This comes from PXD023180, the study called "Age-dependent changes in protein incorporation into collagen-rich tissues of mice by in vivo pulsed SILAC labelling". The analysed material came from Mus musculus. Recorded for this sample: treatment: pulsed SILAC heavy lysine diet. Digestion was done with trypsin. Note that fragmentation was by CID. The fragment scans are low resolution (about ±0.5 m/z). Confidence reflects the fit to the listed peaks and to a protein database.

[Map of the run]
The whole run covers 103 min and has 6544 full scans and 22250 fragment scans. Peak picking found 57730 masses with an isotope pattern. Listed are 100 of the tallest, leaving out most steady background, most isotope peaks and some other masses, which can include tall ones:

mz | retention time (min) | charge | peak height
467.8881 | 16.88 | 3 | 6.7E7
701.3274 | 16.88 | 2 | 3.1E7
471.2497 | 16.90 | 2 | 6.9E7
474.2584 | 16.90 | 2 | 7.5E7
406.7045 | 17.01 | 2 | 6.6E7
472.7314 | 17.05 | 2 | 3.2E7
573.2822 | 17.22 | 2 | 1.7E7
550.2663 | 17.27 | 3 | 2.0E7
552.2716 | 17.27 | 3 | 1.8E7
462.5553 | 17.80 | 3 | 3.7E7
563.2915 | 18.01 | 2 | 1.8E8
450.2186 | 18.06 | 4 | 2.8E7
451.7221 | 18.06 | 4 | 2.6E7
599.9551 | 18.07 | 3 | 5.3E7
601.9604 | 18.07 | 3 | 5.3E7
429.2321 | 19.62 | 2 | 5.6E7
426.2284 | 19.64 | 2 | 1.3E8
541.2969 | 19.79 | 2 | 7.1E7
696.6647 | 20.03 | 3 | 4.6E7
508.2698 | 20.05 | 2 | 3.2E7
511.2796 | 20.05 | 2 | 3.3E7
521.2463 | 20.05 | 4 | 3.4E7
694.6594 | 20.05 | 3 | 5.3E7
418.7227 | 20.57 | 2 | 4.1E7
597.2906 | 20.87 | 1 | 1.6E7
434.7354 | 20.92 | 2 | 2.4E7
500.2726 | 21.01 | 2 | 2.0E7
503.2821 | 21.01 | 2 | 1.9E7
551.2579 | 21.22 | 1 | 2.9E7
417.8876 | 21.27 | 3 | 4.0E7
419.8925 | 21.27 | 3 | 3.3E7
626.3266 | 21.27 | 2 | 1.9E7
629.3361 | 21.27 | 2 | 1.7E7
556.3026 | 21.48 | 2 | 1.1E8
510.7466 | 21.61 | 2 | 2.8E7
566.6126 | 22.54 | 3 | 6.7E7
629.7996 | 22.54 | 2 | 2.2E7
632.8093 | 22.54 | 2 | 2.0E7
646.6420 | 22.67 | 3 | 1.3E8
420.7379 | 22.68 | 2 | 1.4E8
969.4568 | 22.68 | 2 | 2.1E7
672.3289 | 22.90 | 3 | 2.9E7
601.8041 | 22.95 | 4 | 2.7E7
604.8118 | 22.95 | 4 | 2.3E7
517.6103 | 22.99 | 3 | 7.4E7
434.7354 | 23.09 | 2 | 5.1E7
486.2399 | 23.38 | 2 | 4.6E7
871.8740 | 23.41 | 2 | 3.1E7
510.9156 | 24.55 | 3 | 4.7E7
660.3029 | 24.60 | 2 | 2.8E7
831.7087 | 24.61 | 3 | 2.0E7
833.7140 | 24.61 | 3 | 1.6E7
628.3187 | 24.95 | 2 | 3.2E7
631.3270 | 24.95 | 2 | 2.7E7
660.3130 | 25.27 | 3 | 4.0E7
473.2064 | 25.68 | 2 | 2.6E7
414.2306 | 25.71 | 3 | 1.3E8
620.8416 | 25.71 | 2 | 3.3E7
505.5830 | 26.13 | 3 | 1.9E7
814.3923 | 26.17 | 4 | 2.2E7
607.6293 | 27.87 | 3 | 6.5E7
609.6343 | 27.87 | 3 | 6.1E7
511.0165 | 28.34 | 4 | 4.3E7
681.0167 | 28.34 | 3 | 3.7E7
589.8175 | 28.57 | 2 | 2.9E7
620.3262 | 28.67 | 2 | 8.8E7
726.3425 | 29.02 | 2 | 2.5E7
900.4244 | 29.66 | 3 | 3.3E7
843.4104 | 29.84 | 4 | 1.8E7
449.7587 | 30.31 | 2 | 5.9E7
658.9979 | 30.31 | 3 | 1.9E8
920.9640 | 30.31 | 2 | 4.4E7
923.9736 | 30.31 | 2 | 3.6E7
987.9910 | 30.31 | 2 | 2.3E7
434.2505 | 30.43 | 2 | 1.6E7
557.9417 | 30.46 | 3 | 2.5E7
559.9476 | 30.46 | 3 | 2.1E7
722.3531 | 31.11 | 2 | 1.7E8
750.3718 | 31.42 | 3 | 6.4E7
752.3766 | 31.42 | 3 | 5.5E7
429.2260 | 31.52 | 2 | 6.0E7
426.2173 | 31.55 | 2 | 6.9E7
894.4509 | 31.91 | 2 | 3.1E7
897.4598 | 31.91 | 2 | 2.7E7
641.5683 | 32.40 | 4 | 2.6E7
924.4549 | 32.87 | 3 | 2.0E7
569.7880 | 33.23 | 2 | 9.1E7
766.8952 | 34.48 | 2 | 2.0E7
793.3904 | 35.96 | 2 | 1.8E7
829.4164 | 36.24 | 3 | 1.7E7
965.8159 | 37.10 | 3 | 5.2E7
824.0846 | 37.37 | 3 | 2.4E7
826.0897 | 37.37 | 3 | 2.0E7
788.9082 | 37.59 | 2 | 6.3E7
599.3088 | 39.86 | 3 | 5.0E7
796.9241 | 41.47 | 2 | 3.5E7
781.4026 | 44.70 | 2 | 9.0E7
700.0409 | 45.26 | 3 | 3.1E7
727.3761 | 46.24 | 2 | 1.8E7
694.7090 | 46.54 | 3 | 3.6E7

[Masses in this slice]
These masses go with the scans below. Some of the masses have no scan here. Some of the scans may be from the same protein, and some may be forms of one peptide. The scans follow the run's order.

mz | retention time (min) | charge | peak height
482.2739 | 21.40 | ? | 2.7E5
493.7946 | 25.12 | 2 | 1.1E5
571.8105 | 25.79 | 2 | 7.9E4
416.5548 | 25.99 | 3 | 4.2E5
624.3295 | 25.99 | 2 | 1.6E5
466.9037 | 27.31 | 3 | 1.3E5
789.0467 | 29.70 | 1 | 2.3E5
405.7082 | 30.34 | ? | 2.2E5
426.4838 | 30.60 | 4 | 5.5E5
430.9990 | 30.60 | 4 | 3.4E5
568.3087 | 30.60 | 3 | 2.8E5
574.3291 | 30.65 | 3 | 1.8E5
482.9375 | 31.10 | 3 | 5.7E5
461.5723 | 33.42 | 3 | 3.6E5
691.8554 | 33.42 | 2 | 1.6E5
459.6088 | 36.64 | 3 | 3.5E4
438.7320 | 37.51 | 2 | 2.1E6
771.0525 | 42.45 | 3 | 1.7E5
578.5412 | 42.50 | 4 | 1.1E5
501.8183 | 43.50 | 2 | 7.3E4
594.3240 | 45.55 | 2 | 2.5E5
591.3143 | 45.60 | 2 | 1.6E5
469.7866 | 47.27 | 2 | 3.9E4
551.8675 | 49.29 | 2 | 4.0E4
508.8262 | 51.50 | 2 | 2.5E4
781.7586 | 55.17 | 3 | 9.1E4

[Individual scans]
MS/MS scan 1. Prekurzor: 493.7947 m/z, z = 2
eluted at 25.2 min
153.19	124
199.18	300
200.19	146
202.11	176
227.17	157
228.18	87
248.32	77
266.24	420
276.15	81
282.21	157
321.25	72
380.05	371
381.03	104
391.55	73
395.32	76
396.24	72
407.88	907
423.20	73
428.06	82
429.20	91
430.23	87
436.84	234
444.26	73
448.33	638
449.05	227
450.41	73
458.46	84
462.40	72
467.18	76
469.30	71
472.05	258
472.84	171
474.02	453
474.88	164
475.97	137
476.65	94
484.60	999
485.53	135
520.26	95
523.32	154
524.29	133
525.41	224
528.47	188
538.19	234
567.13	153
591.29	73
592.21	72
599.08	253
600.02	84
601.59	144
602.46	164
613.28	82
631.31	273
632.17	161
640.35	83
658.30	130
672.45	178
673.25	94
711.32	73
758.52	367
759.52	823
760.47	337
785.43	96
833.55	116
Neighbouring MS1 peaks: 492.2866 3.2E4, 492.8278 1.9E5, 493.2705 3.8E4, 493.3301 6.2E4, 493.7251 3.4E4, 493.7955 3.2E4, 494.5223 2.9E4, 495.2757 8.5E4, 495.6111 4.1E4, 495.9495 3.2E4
Assignments: y1 at 153.19, b2 at 202.11, y4 at 467.18, prec-H2O^2 at 484.60, b5 at 520.26, y5 at 538.19, b6 at 591.29, y6 at 672.45, y7 at 785.43
First choice: SNIK[Label:13C(6)]AAWGK[Label:13C(6)]
How sure: 99%
From: Alpha globin 1 (Hba-a1, Q91VB8)

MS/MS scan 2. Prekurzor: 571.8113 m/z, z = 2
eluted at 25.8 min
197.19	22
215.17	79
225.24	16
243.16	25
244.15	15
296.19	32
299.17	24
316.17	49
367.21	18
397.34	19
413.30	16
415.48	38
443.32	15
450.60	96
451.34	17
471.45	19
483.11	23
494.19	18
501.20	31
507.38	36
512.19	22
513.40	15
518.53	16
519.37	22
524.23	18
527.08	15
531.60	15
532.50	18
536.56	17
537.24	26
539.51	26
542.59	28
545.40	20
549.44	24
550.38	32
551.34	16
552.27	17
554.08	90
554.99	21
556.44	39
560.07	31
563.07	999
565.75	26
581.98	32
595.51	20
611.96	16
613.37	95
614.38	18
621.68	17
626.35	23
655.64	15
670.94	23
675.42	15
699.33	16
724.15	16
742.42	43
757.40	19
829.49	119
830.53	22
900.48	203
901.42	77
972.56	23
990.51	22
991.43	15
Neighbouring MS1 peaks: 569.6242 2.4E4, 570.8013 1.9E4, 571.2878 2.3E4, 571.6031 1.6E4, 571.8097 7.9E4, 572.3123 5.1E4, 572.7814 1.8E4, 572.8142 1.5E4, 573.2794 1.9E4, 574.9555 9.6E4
Assignments: a2 at 215.17, b2 at 243.16, b3-H2O at 296.19, y2-NH3 at 299.17, y2 at 316.17, y7^2 at 450.60, y8^2 at 507.38, b5-H2O at 512.19, prec-H2O^2 at 563.07, y4 at 613.37, y4 iso1 at 614.38, y5 at 742.42, y6 at 829.49, y6 iso1 at 830.53, y7 at 900.48, y7 iso1 at 901.42, b8-H2O at 972.56, b8 at 990.51, b8 iso1 at 991.43
First choice: EIASEYK[Label:13C(6)]YK[Label:13C(6)]
How sure: 99%
From: Nebulin (Neb, A0A571BF58)

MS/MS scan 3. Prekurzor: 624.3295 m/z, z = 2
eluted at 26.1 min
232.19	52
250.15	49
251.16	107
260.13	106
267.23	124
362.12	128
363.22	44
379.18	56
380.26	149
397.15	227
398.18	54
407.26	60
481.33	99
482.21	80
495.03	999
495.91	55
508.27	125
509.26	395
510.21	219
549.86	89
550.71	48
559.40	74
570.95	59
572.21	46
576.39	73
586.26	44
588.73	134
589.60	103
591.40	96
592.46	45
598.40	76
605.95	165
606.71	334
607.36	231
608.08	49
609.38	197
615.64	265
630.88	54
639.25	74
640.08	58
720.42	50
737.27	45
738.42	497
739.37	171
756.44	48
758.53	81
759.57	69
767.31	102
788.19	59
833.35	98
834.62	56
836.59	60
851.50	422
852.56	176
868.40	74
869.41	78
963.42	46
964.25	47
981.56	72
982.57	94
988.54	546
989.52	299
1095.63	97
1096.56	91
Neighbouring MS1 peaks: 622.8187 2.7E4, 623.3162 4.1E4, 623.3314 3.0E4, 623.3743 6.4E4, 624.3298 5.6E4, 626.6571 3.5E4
Assignments: a2 at 232.19, y2-NH3 at 250.15, b2 at 260.13, y2 at 267.23, b3-H2O at 379.18, y3 at 380.26, b3 at 397.15, b3 iso1 at 398.18, y4 at 481.33, y8^2 at 495.03, b4 at 510.21, y9-H2O^2 at 549.86, y5-H2O at 591.40, y5-H2O iso1 at 592.46, y5 at 609.38, prec-H2O^2 at 615.64, b5 at 639.25, y6-H2O at 720.42, y6 at 738.42, y6 iso1 at 739.37, b6 at 767.31, y7 at 851.50, y7 iso1 at 852.56, b7 at 868.40, b8-H2O at 963.42, b8 at 981.56, y8 at 988.54, y8 iso1 at 989.52, b9 at 1095.63
First choice: MQHLEQTLNK[Label:13C(6)]
How sure: 99%
From: Alpha-1-antitrypsin 1-4 (Serpina1d, Q00897) (or a close relative)

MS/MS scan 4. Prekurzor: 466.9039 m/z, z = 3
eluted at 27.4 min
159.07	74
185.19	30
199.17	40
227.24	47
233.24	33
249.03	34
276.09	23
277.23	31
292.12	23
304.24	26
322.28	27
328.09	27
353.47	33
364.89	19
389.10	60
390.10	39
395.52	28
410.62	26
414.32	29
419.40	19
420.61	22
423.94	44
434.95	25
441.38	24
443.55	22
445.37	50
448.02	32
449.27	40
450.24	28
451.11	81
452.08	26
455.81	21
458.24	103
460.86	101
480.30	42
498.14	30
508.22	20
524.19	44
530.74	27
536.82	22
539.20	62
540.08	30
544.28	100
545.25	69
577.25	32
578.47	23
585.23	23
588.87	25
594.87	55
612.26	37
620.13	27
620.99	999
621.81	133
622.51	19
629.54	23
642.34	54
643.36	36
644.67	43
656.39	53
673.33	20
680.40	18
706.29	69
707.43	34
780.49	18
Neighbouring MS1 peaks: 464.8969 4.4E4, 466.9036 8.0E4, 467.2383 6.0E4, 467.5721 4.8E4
Assignments: b2 at 159.07, b3 at 322.28, prec-H2O^3 at 460.86, y10^2 at 620.99
First choice: SAYQEAM[Oxidation]DISK[Label:13C(6)]K[Label:13C(6)]
How sure: 45%
From: 14-3-3 protein sigma (Sfn, O70456), if the peptide is right

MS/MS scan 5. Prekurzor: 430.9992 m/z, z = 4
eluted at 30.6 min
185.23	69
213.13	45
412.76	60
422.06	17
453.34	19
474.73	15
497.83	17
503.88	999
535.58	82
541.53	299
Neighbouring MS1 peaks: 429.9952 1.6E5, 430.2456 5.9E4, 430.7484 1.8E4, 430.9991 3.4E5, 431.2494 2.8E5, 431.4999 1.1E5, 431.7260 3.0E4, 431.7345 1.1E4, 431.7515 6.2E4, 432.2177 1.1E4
Assignments: a2 at 185.23, b2 at 213.13, y11^3 at 412.76, y14^3 at 503.88, y15-H2O^3 at 535.58, y15^3 at 541.53
First choice: VLSGEDK[Label:13C(6)]SNIK[Label:13C(6)]AAWGK[Label:13C(6)]
How sure: 50%
From: Alpha globin 1 (Hba-a1, Q91VB8), if the peptide is right

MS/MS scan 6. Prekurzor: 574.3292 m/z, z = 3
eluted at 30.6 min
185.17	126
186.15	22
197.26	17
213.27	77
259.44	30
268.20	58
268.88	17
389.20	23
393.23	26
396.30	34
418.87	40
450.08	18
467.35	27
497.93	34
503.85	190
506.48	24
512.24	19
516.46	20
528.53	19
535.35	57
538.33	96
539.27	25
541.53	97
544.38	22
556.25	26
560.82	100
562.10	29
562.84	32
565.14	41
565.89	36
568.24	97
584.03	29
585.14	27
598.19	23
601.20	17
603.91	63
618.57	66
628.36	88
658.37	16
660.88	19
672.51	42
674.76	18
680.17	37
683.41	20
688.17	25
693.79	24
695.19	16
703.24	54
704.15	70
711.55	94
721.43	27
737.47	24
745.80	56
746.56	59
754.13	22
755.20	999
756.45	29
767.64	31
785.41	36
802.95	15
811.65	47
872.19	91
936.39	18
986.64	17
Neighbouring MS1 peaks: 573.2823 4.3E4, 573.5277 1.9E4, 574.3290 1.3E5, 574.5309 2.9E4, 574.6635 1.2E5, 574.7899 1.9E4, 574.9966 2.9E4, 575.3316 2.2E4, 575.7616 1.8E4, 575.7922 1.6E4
Relative to scan 1, the neutral mass is about 734.39 Da heavier. Recurring here: that scan's y4, y5 and y6.
Assignments: a2 at 185.17, b2 at 213.27, y3 at 396.30, y4 at 467.35, y14^3 at 503.85, y5 at 538.33, y5 iso1 at 539.27, y15^3 at 541.53, y10^2 at 560.82, y11^2 at 618.57, y6 at 672.51, y13^2 at 711.55, y14^2 at 755.20, b14^2 at 756.45, y15^2 at 811.65, y9 at 986.64
First choice: VLSGEDK[Label:13C(6)]SNIK[Label:13C(6)]AAWGK[Label:13C(6)]
How sure: 99%
From: Alpha globin 1 (Hba-a1, Q91VB8)

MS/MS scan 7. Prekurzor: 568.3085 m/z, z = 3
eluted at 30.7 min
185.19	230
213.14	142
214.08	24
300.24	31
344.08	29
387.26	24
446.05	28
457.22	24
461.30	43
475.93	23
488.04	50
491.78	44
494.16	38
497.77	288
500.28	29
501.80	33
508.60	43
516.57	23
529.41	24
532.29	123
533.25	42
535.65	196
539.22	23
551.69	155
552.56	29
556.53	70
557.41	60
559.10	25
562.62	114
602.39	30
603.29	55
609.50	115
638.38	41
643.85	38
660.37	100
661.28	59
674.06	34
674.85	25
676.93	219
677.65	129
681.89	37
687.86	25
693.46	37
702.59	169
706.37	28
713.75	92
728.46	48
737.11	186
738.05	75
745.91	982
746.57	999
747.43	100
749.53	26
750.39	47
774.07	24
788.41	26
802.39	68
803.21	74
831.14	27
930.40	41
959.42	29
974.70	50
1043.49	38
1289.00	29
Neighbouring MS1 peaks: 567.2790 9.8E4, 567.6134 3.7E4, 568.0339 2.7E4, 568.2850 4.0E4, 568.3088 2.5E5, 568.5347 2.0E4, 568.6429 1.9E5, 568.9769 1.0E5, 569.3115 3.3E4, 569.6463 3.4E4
Compared with scan 6, this peptide measures about 18.06 Da lighter. Shared peaks include scan 6's b2. Shifted by that mass, divided by the ion's charge: that scan's y10^2 to 551.69, y11^2 to 609.50, y13^2 to 702.59, y14^2 to 745.91, y14^3 to 497.77.
Assignments: a2 at 185.19, b2 at 213.14, b3 at 300.24, y7^2 at 387.26, y4 at 461.30, y9^2 at 488.04, y14^3 at 497.77, y5 at 532.29, y5 iso1 at 533.25, y15^3 at 535.65, y10^2 at 551.69, prec-H2O^3 at 562.62, y11^2 at 609.50, y6 at 660.37, y12^2 at 674.06, y13^2 at 702.59, y14-H2O^2 at 737.11, y14^2 at 745.91, b14^2 at 750.39, y15^2 at 802.39, b9 at 930.40, y9 at 974.70, b10 at 1043.49
First choice: VLSGEDKSNIKAAWGK
How sure: 99%
From: Alpha globin 1 (Hba-a1, Q91VB8)

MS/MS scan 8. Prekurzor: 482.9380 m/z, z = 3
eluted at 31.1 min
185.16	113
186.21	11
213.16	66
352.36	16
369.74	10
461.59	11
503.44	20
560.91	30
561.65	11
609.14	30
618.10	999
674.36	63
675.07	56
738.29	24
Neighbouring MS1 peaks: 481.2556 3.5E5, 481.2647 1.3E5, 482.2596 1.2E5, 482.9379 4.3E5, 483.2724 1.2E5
Assignments: a2 at 185.16, b2 at 213.16, y10^2 at 560.91, y11^2 at 618.10, y12^2 at 674.36
First choice: VINDFVEK[Label:13C(6)]GTQGK[Label:13C(6)]
How sure: 90%
From: Alpha-1-antitrypsin 1-4 (Serpina1d, Q00897) (or a close relative)

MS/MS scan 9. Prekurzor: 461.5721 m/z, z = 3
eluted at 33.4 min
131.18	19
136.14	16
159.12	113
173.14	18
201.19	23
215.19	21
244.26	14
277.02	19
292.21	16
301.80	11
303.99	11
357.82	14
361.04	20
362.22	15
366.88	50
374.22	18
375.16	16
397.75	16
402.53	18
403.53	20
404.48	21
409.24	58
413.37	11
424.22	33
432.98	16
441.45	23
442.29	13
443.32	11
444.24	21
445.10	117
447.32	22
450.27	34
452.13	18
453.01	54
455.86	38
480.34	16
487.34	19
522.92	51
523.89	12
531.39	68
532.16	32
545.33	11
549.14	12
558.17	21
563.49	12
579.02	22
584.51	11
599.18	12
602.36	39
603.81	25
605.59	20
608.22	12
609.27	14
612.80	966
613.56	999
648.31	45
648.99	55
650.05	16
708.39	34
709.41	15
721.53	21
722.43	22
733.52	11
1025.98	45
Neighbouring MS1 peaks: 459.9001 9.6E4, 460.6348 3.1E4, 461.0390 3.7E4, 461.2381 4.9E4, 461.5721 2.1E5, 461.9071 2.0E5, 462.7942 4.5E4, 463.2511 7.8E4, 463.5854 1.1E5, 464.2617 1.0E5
Assignments: b2 at 159.12, b4 at 450.27, prec-H2O^3 at 455.86, y9^2 at 531.39, y5 at 602.36, y10^2 at 612.80, y11^2 at 648.31
First choice: SAYQEAMDISK[Label:13C(6)]K[Label:13C(6)]
How sure: 99%
From: 14-3-3 protein sigma (Sfn, O70456)

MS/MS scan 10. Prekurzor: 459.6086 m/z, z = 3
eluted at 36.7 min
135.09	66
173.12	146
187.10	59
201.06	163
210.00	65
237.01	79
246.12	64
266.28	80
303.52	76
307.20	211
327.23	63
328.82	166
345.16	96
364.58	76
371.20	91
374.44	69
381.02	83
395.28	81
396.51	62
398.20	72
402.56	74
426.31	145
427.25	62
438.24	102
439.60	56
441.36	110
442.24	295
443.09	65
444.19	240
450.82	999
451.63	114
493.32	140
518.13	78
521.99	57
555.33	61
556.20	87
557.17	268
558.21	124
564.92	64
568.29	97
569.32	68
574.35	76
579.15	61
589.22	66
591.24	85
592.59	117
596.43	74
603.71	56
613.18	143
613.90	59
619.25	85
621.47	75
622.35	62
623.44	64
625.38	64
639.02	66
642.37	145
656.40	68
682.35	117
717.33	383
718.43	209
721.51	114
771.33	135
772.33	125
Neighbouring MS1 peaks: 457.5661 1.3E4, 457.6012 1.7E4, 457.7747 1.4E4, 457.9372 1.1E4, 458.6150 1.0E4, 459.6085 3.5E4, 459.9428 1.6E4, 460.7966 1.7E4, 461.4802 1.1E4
Assignments: y1-H2O at 135.09, y2 at 210.00, b2-NH3 at 246.12, y3 at 307.20, y6^2 or y9^3 at 328.82, y4-H2O at 426.31, y4 at 444.19, b4 at 493.32, y5 at 557.17, y5 iso1 at 558.21, y6 at 656.40, b6 at 721.51, y7 at 771.33
First choice: K[Label:13C(6)]QMVIDVLHPGK[Label:13C(6)]
How sure: 99%
From: Small ribosomal subunit protein eS24 (Rps24, P62849)

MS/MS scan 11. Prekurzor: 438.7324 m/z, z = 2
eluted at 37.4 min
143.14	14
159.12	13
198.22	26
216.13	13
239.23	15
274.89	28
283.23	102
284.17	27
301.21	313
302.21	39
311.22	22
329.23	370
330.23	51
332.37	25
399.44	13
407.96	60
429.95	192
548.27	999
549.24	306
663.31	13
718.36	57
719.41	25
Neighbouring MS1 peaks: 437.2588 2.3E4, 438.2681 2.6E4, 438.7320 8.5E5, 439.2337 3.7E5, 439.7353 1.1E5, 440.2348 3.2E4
Assignments: b2 at 159.12, b3-H2O at 198.22, b3 at 216.13, y4^2 at 274.89, a4 at 301.21, b4-H2O at 311.22, b4 at 329.23, prec-H2O^2 at 429.95, y4 at 548.27, y4 iso1 at 549.24, y6 at 718.36, y6 iso1 at 719.41
First choice: GTGIPFER
How sure: 90%
From: Galectin (Lgals7, Q9CRB1)

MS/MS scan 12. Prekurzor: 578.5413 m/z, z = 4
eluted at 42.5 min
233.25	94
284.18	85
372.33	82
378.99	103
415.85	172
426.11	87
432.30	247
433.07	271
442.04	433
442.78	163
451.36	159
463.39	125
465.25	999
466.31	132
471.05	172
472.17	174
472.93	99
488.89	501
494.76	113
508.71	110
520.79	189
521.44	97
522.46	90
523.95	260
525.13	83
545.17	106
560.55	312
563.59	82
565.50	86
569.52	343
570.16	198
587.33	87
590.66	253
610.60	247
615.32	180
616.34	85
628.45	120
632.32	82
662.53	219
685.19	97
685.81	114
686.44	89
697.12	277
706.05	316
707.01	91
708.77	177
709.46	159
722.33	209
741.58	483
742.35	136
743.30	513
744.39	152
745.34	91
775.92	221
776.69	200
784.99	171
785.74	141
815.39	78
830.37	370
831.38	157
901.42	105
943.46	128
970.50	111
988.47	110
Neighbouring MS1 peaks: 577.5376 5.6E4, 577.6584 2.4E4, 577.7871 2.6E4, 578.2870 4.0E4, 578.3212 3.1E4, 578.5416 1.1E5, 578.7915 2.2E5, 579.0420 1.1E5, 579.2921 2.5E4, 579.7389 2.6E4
Assignments: y7^2 at 372.33, y8^2 at 415.85, b11^3 at 442.04, y9^2 at 451.36, y5 at 465.25, y5 iso1 at 466.31, y10^2 or b13^3 at 494.76, b9^2 at 520.79, b10-H2O^2 at 560.55, b10^2 at 569.52, b5 at 615.32, b5 iso1 at 616.34, b11^2 at 662.53, b12^2 at 706.05, b13^2 at 741.58, y7 at 743.30, y7 iso1 at 744.39, b14^2 at 784.99, y8 at 830.37, y8 iso1 at 831.38, y9 at 901.42, y10 at 988.47
First choice: DIK[Label:13C(6)]HDPSLQPWSASYDPGSAK[Label:13C(6)]
How sure: 90%
From: Carbonic anhydrase 3 (Ca3, P16015)

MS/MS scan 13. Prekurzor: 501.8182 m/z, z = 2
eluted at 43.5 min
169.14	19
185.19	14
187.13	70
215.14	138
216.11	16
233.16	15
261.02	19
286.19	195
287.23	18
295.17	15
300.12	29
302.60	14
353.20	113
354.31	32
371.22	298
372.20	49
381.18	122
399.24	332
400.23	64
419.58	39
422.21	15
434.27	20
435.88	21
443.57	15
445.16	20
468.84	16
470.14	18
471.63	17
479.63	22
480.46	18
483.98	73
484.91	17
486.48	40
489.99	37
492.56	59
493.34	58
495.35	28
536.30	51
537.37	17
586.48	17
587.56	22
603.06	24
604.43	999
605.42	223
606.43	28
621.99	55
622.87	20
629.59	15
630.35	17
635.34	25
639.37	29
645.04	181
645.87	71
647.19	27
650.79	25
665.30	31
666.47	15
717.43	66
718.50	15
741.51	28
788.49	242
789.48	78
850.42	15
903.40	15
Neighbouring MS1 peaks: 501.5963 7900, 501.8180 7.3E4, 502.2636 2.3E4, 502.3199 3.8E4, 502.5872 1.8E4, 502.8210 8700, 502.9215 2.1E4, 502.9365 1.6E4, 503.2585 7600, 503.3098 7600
Assignments: a2 at 187.13, b2 at 215.14, b3 at 286.19, a4 at 371.22, b4-H2O at 381.18, b4 at 399.24, b4 iso1 at 400.23, y6 at 604.43, y6 iso1 at 605.42, y7 at 717.43, y7 iso1 at 718.50, y8 at 788.49, y8 iso1 at 789.48
First choice: VDAIPIVAAK[Label:13C(6)]
How sure: 99%
From: Nebulin (Neb, A0A571BF58)

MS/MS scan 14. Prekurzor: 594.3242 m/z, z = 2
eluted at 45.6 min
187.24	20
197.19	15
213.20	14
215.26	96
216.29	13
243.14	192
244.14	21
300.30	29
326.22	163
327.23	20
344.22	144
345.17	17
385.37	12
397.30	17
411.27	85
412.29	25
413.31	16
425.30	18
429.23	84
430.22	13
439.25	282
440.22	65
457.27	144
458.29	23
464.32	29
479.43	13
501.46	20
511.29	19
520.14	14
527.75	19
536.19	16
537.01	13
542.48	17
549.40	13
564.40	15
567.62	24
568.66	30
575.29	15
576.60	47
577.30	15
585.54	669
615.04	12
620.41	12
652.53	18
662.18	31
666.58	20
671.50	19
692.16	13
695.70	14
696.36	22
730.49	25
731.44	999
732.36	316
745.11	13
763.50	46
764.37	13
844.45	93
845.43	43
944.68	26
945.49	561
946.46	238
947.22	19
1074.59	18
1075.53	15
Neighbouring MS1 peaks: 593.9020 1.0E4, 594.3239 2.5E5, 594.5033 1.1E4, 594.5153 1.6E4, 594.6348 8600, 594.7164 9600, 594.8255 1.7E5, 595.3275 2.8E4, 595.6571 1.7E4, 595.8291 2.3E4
Assignments: a2 at 215.26, b2 at 243.14, y2 at 300.30, b3-H2O at 326.22, b3 at 344.22, a4 at 429.23, b4-H2O at 439.25, b4 at 457.27, b4 iso1 at 458.29, y8-H2O^2 at 464.32, prec-H2O^2 at 585.54, y6 at 731.44, y6 iso1 at 732.36, y7 at 844.45, y7 iso1 at 845.43, y8 at 945.49, y8 iso1 at 946.46
First choice: IETIPNGYFK[Label:13C(6)]
How sure: 99%
From: Prolargin (Prelp, Q9JK53)

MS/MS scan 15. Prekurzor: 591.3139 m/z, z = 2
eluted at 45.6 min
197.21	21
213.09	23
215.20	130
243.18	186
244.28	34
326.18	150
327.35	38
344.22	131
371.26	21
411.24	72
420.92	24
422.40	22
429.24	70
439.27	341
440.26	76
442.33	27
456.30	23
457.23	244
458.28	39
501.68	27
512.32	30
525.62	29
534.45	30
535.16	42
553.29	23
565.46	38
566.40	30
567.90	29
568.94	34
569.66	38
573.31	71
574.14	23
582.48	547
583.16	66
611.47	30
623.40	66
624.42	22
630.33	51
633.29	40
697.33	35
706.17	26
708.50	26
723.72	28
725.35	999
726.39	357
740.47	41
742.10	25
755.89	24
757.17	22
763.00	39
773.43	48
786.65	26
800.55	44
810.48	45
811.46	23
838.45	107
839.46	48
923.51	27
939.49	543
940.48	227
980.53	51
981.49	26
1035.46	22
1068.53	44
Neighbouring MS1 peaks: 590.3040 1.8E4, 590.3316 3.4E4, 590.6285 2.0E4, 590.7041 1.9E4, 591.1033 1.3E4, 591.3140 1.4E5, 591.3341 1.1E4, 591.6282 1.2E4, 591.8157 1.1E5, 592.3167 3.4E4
Against scan 14, the neutral mass is about 6.02 Da lighter. Recurring here: scan 14's b2 and b3. Moved by the same mass: that scan's y6 to 725.35, y7 to 838.45, y8 to 939.49.
Assignments: a2 at 215.20, b2 at 243.18, b3-H2O at 326.18, b3 at 344.22, a4 at 429.24, y3-H2O or b4-H2O at 439.27, y3 or b4 at 457.23, prec-H2O^2 at 582.48, y6 at 725.35, y6 iso1 at 726.39, y7 at 838.45, y7 iso1 at 839.46, y8 at 939.49, y8 iso1 at 940.48, b9 at 1035.46, y9 at 1068.53
First choice: IETIPNGYFK
How sure: 99%
From: Prolargin (Prelp, Q9JK53)

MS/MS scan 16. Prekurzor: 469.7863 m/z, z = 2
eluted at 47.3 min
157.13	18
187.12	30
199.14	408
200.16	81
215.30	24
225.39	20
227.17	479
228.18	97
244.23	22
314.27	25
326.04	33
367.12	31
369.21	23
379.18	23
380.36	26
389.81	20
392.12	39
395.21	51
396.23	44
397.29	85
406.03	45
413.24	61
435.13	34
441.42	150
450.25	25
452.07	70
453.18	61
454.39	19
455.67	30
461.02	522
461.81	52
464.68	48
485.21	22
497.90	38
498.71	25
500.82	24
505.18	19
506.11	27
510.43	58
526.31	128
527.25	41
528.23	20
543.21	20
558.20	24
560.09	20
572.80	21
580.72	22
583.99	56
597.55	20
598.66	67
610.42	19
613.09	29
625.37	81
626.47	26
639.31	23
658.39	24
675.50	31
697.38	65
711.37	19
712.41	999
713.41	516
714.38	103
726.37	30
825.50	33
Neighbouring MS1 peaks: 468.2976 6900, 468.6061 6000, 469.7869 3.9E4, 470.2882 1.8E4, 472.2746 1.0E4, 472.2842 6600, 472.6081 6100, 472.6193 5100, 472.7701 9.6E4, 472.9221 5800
Assignments: a2 at 199.14, b2 at 227.17, b3 at 314.27, b4-H2O at 395.21, b4 at 413.24, prec-H2O^2 at 461.02, b5 at 510.43, y4 at 526.31, y4 iso1 at 527.25, y5 at 625.37, y5 iso1 at 626.47, b6-H2O at 639.31, y6 at 712.41, y6 iso1 at 713.41, y7 at 825.50
First choice: LLSVPFEK[Label:13C(6)]
How sure: 99%
From: 6-phosphogluconolactonase (Pgls, Q9CQ60)

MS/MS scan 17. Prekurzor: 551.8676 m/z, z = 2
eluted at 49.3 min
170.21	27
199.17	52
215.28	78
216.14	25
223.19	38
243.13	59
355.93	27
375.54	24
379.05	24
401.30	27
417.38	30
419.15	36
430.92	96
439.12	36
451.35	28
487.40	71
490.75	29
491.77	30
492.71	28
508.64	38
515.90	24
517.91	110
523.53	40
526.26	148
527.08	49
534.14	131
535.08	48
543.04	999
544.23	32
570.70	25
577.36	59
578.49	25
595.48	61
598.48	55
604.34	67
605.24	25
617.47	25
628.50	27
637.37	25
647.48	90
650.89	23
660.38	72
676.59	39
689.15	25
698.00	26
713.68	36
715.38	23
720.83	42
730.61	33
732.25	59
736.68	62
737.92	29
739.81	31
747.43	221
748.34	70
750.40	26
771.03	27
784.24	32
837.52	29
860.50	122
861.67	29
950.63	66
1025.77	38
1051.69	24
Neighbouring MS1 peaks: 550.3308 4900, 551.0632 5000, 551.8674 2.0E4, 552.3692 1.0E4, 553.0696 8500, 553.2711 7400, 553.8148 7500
Assignments: b2 at 243.13, y7^2 at 430.92, y4 at 526.26, y4 iso1 at 527.08, prec-H2O^2 at 543.04, b5 at 577.36, b5 iso1 at 578.49, y5 at 660.38, y6 at 747.43, y6 iso1 at 748.34, b7 at 837.52, y7 at 860.50, y7 iso1 at 861.67, b8 at 950.63
First choice: ELISK[Label:13C(6)]FLLK[Label:13C(6)]
How sure: 99%
From: a variant or close relative of Alpha-1-antitrypsin 1-4 (Serpina1d, Q00897)

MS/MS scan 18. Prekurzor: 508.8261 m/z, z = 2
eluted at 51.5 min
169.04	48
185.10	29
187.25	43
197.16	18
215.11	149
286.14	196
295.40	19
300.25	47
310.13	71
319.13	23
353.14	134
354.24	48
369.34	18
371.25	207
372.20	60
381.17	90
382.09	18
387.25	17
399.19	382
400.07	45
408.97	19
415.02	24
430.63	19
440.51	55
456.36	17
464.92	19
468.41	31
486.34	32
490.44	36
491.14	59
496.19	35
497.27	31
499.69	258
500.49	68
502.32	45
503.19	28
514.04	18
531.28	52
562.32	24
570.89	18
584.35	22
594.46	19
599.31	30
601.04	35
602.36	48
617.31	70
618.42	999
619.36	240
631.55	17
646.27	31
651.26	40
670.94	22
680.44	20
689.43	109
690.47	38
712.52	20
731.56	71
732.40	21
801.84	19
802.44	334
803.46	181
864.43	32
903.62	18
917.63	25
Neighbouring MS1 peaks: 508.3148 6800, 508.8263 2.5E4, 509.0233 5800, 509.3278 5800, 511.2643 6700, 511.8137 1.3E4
Assignments: a2 at 187.25, b2 at 215.11, b3 at 286.14, a4 at 371.25, b4-H2O at 381.17, b4-H2O iso1 at 382.09, b4 at 399.19, b4 iso1 at 400.07, b5 at 496.19, prec-H2O^2 at 499.69, y6 at 618.42, y6 iso1 at 619.36, y7 at 731.56, y7 iso1 at 732.40, y8 at 802.44, y8 iso1 at 803.46, b9 at 864.43, y9 at 917.63
First choice: VDAIPLLAAK[Label:13C(6)]
How sure: 99%
From: Nebulin (Neb, A0A571BF58)

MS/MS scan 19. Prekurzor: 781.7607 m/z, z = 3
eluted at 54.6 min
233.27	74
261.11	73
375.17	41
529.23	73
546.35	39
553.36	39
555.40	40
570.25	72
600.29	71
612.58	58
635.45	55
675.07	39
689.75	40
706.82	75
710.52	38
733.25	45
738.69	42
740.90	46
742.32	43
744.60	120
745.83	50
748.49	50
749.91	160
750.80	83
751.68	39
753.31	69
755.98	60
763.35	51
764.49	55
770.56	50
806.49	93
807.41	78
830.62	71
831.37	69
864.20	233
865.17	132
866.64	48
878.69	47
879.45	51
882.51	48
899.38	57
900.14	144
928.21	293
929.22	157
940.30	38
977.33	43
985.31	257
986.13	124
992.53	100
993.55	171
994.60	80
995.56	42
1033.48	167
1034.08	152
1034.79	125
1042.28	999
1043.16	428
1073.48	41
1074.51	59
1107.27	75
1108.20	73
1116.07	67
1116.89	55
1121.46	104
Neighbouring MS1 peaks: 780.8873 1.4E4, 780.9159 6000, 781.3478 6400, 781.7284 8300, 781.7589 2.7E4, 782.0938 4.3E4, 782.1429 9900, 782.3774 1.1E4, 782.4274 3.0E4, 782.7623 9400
Assignments: b2 at 261.11, b3 at 375.17, b5-NH3 at 529.23, b5 at 546.35, y14^2 at 749.91, y15^2 at 806.49, y16^2 at 864.20, y8 at 882.51, y18^2 at 928.21, y19^2 at 985.31, y9-H2O at 993.55, y9-H2O iso1 at 994.60, y20-H2O^2 or y20-NH3^2 at 1033.48, y20^2 at 1042.28
First choice: IFNNGADLSGITEENAPLK[Label:13C(6)]LSK[Label:13C(6)]
How sure: 99%
From: Alpha-1-antitrypsin 1-4 (Serpina1d, Q00897) (or a close relative)

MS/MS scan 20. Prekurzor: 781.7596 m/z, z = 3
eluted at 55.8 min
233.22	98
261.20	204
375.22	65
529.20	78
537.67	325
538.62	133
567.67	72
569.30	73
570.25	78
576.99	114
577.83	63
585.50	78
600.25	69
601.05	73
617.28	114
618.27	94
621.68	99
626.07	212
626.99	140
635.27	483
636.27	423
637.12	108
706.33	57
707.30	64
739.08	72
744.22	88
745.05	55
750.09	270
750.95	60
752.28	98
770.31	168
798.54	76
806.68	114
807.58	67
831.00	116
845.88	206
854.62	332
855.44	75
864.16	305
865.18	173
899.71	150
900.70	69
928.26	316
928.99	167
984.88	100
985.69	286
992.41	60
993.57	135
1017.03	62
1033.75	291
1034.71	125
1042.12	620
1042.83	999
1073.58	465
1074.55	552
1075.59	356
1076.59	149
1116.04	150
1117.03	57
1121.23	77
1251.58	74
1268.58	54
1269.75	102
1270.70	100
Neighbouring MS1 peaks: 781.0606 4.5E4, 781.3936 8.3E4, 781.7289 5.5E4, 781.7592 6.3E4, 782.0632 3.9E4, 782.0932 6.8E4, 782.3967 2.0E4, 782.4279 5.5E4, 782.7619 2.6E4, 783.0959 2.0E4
The same precursor as scan 19. Recurring here: scan 19's b2, b3, y14^2, y15^2, y16^2, y18^2, y19^2 and y20^2.
Assignments: a2 at 233.22, b2 at 261.20, b3 at 375.22, b5-NH3 at 529.20, b6 at 617.28, y11^2 at 621.68, y13^2 at 706.33, y21^3 at 744.22, y14^2 at 750.09, y15^2 at 806.68, y16^2 at 864.16, y17^2 at 899.71, y18^2 at 928.26, b18^2 at 928.99, y19^2 at 984.88, y9-H2O at 993.57, y20^2 at 1042.12, y21^2 at 1116.04
First choice: IFNNGADLSGITEENAPLK[Label:13C(6)]LSK[Label:13C(6)]
How sure: 99%
From: Alpha-1-antitrypsin 1-4 (Serpina1d, Q00897) (or a close relative)

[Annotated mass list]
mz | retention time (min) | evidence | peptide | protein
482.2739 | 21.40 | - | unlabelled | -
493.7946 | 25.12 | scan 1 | SNIK[Label:13C(6)]AAWGK[Label:13C(6)] | Hba-a1
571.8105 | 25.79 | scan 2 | EIASEYK[Label:13C(6)]YK[Label:13C(6)] | Neb
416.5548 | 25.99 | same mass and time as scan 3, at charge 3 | MQHLEQTLNK[Label:13C(6)] | Serpina1d (or a close relative)
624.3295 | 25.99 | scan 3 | MQHLEQTLNK[Label:13C(6)] | Serpina1d (or a close relative)
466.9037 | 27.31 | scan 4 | SAYQEAM[Oxidation]DISK[Label:13C(6)]K[Label:13C(6)] (only a guess) | Sfn, if the peptide is right
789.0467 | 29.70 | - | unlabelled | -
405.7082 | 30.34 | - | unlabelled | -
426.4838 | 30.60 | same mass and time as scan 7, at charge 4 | VLSGEDKSNIKAAWGK | Hba-a1
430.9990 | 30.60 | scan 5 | VLSGEDK[Label:13C(6)]SNIK[Label:13C(6)]AAWGK[Label:13C(6)] (uncertain) | Hba-a1, if the peptide is right
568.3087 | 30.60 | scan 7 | VLSGEDKSNIKAAWGK | Hba-a1
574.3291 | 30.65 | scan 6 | VLSGEDK[Label:13C(6)]SNIK[Label:13C(6)]AAWGK[Label:13C(6)] | Hba-a1
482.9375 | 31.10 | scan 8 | VINDFVEK[Label:13C(6)]GTQGK[Label:13C(6)] | Serpina1d (or a close relative)
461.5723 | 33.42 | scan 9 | SAYQEAMDISK[Label:13C(6)]K[Label:13C(6)] | Sfn
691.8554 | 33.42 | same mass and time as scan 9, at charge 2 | SAYQEAMDISK[Label:13C(6)]K[Label:13C(6)] | Sfn
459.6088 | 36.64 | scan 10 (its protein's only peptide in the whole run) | K[Label:13C(6)]QMVIDVLHPGK[Label:13C(6)] | Rps24 (rests on one peptide)
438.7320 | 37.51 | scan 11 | GTGIPFER | Lgals7
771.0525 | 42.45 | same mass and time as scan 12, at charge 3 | DIK[Label:13C(6)]HDPSLQPWSASYDPGSAK[Label:13C(6)] | Ca3
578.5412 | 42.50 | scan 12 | DIK[Label:13C(6)]HDPSLQPWSASYDPGSAK[Label:13C(6)] | Ca3
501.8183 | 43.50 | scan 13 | VDAIPIVAAK[Label:13C(6)] | Neb
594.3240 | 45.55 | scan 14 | IETIPNGYFK[Label:13C(6)] | Prelp
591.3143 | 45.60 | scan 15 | IETIPNGYFK | Prelp
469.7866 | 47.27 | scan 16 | LLSVPFEK[Label:13C(6)] | Pgls
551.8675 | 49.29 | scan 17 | ELISK[Label:13C(6)]FLLK[Label:13C(6)] | a variant or close relative of Serpina1d
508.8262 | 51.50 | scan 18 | VDAIPLLAAK[Label:13C(6)] | Neb
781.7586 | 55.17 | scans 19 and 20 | IFNNGADLSGITEENAPLK[Label:13C(6)]LSK[Label:13C(6)] | Serpina1d (or a close relative)

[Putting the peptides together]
- Scans 1, 6 and 7: 2 peptides of Alpha globin 1 (Hba-a1, Q91VB8). These scans cover residues 2-17 of its 142 residues. Scan 5 may belong here too.
- Scans 2, 13 and 18: 3 peptides of Nebulin (Neb, A0A571BF58). These scans cover residues 572-581, 2539-2547 and 3255-3264 of its 7523 residues.
- Scans 3, 8, 17, 19 and 20: 4 peptides of Alpha-1-antitrypsin 1-4 (Serpina1d, Q00897) or of its close relatives.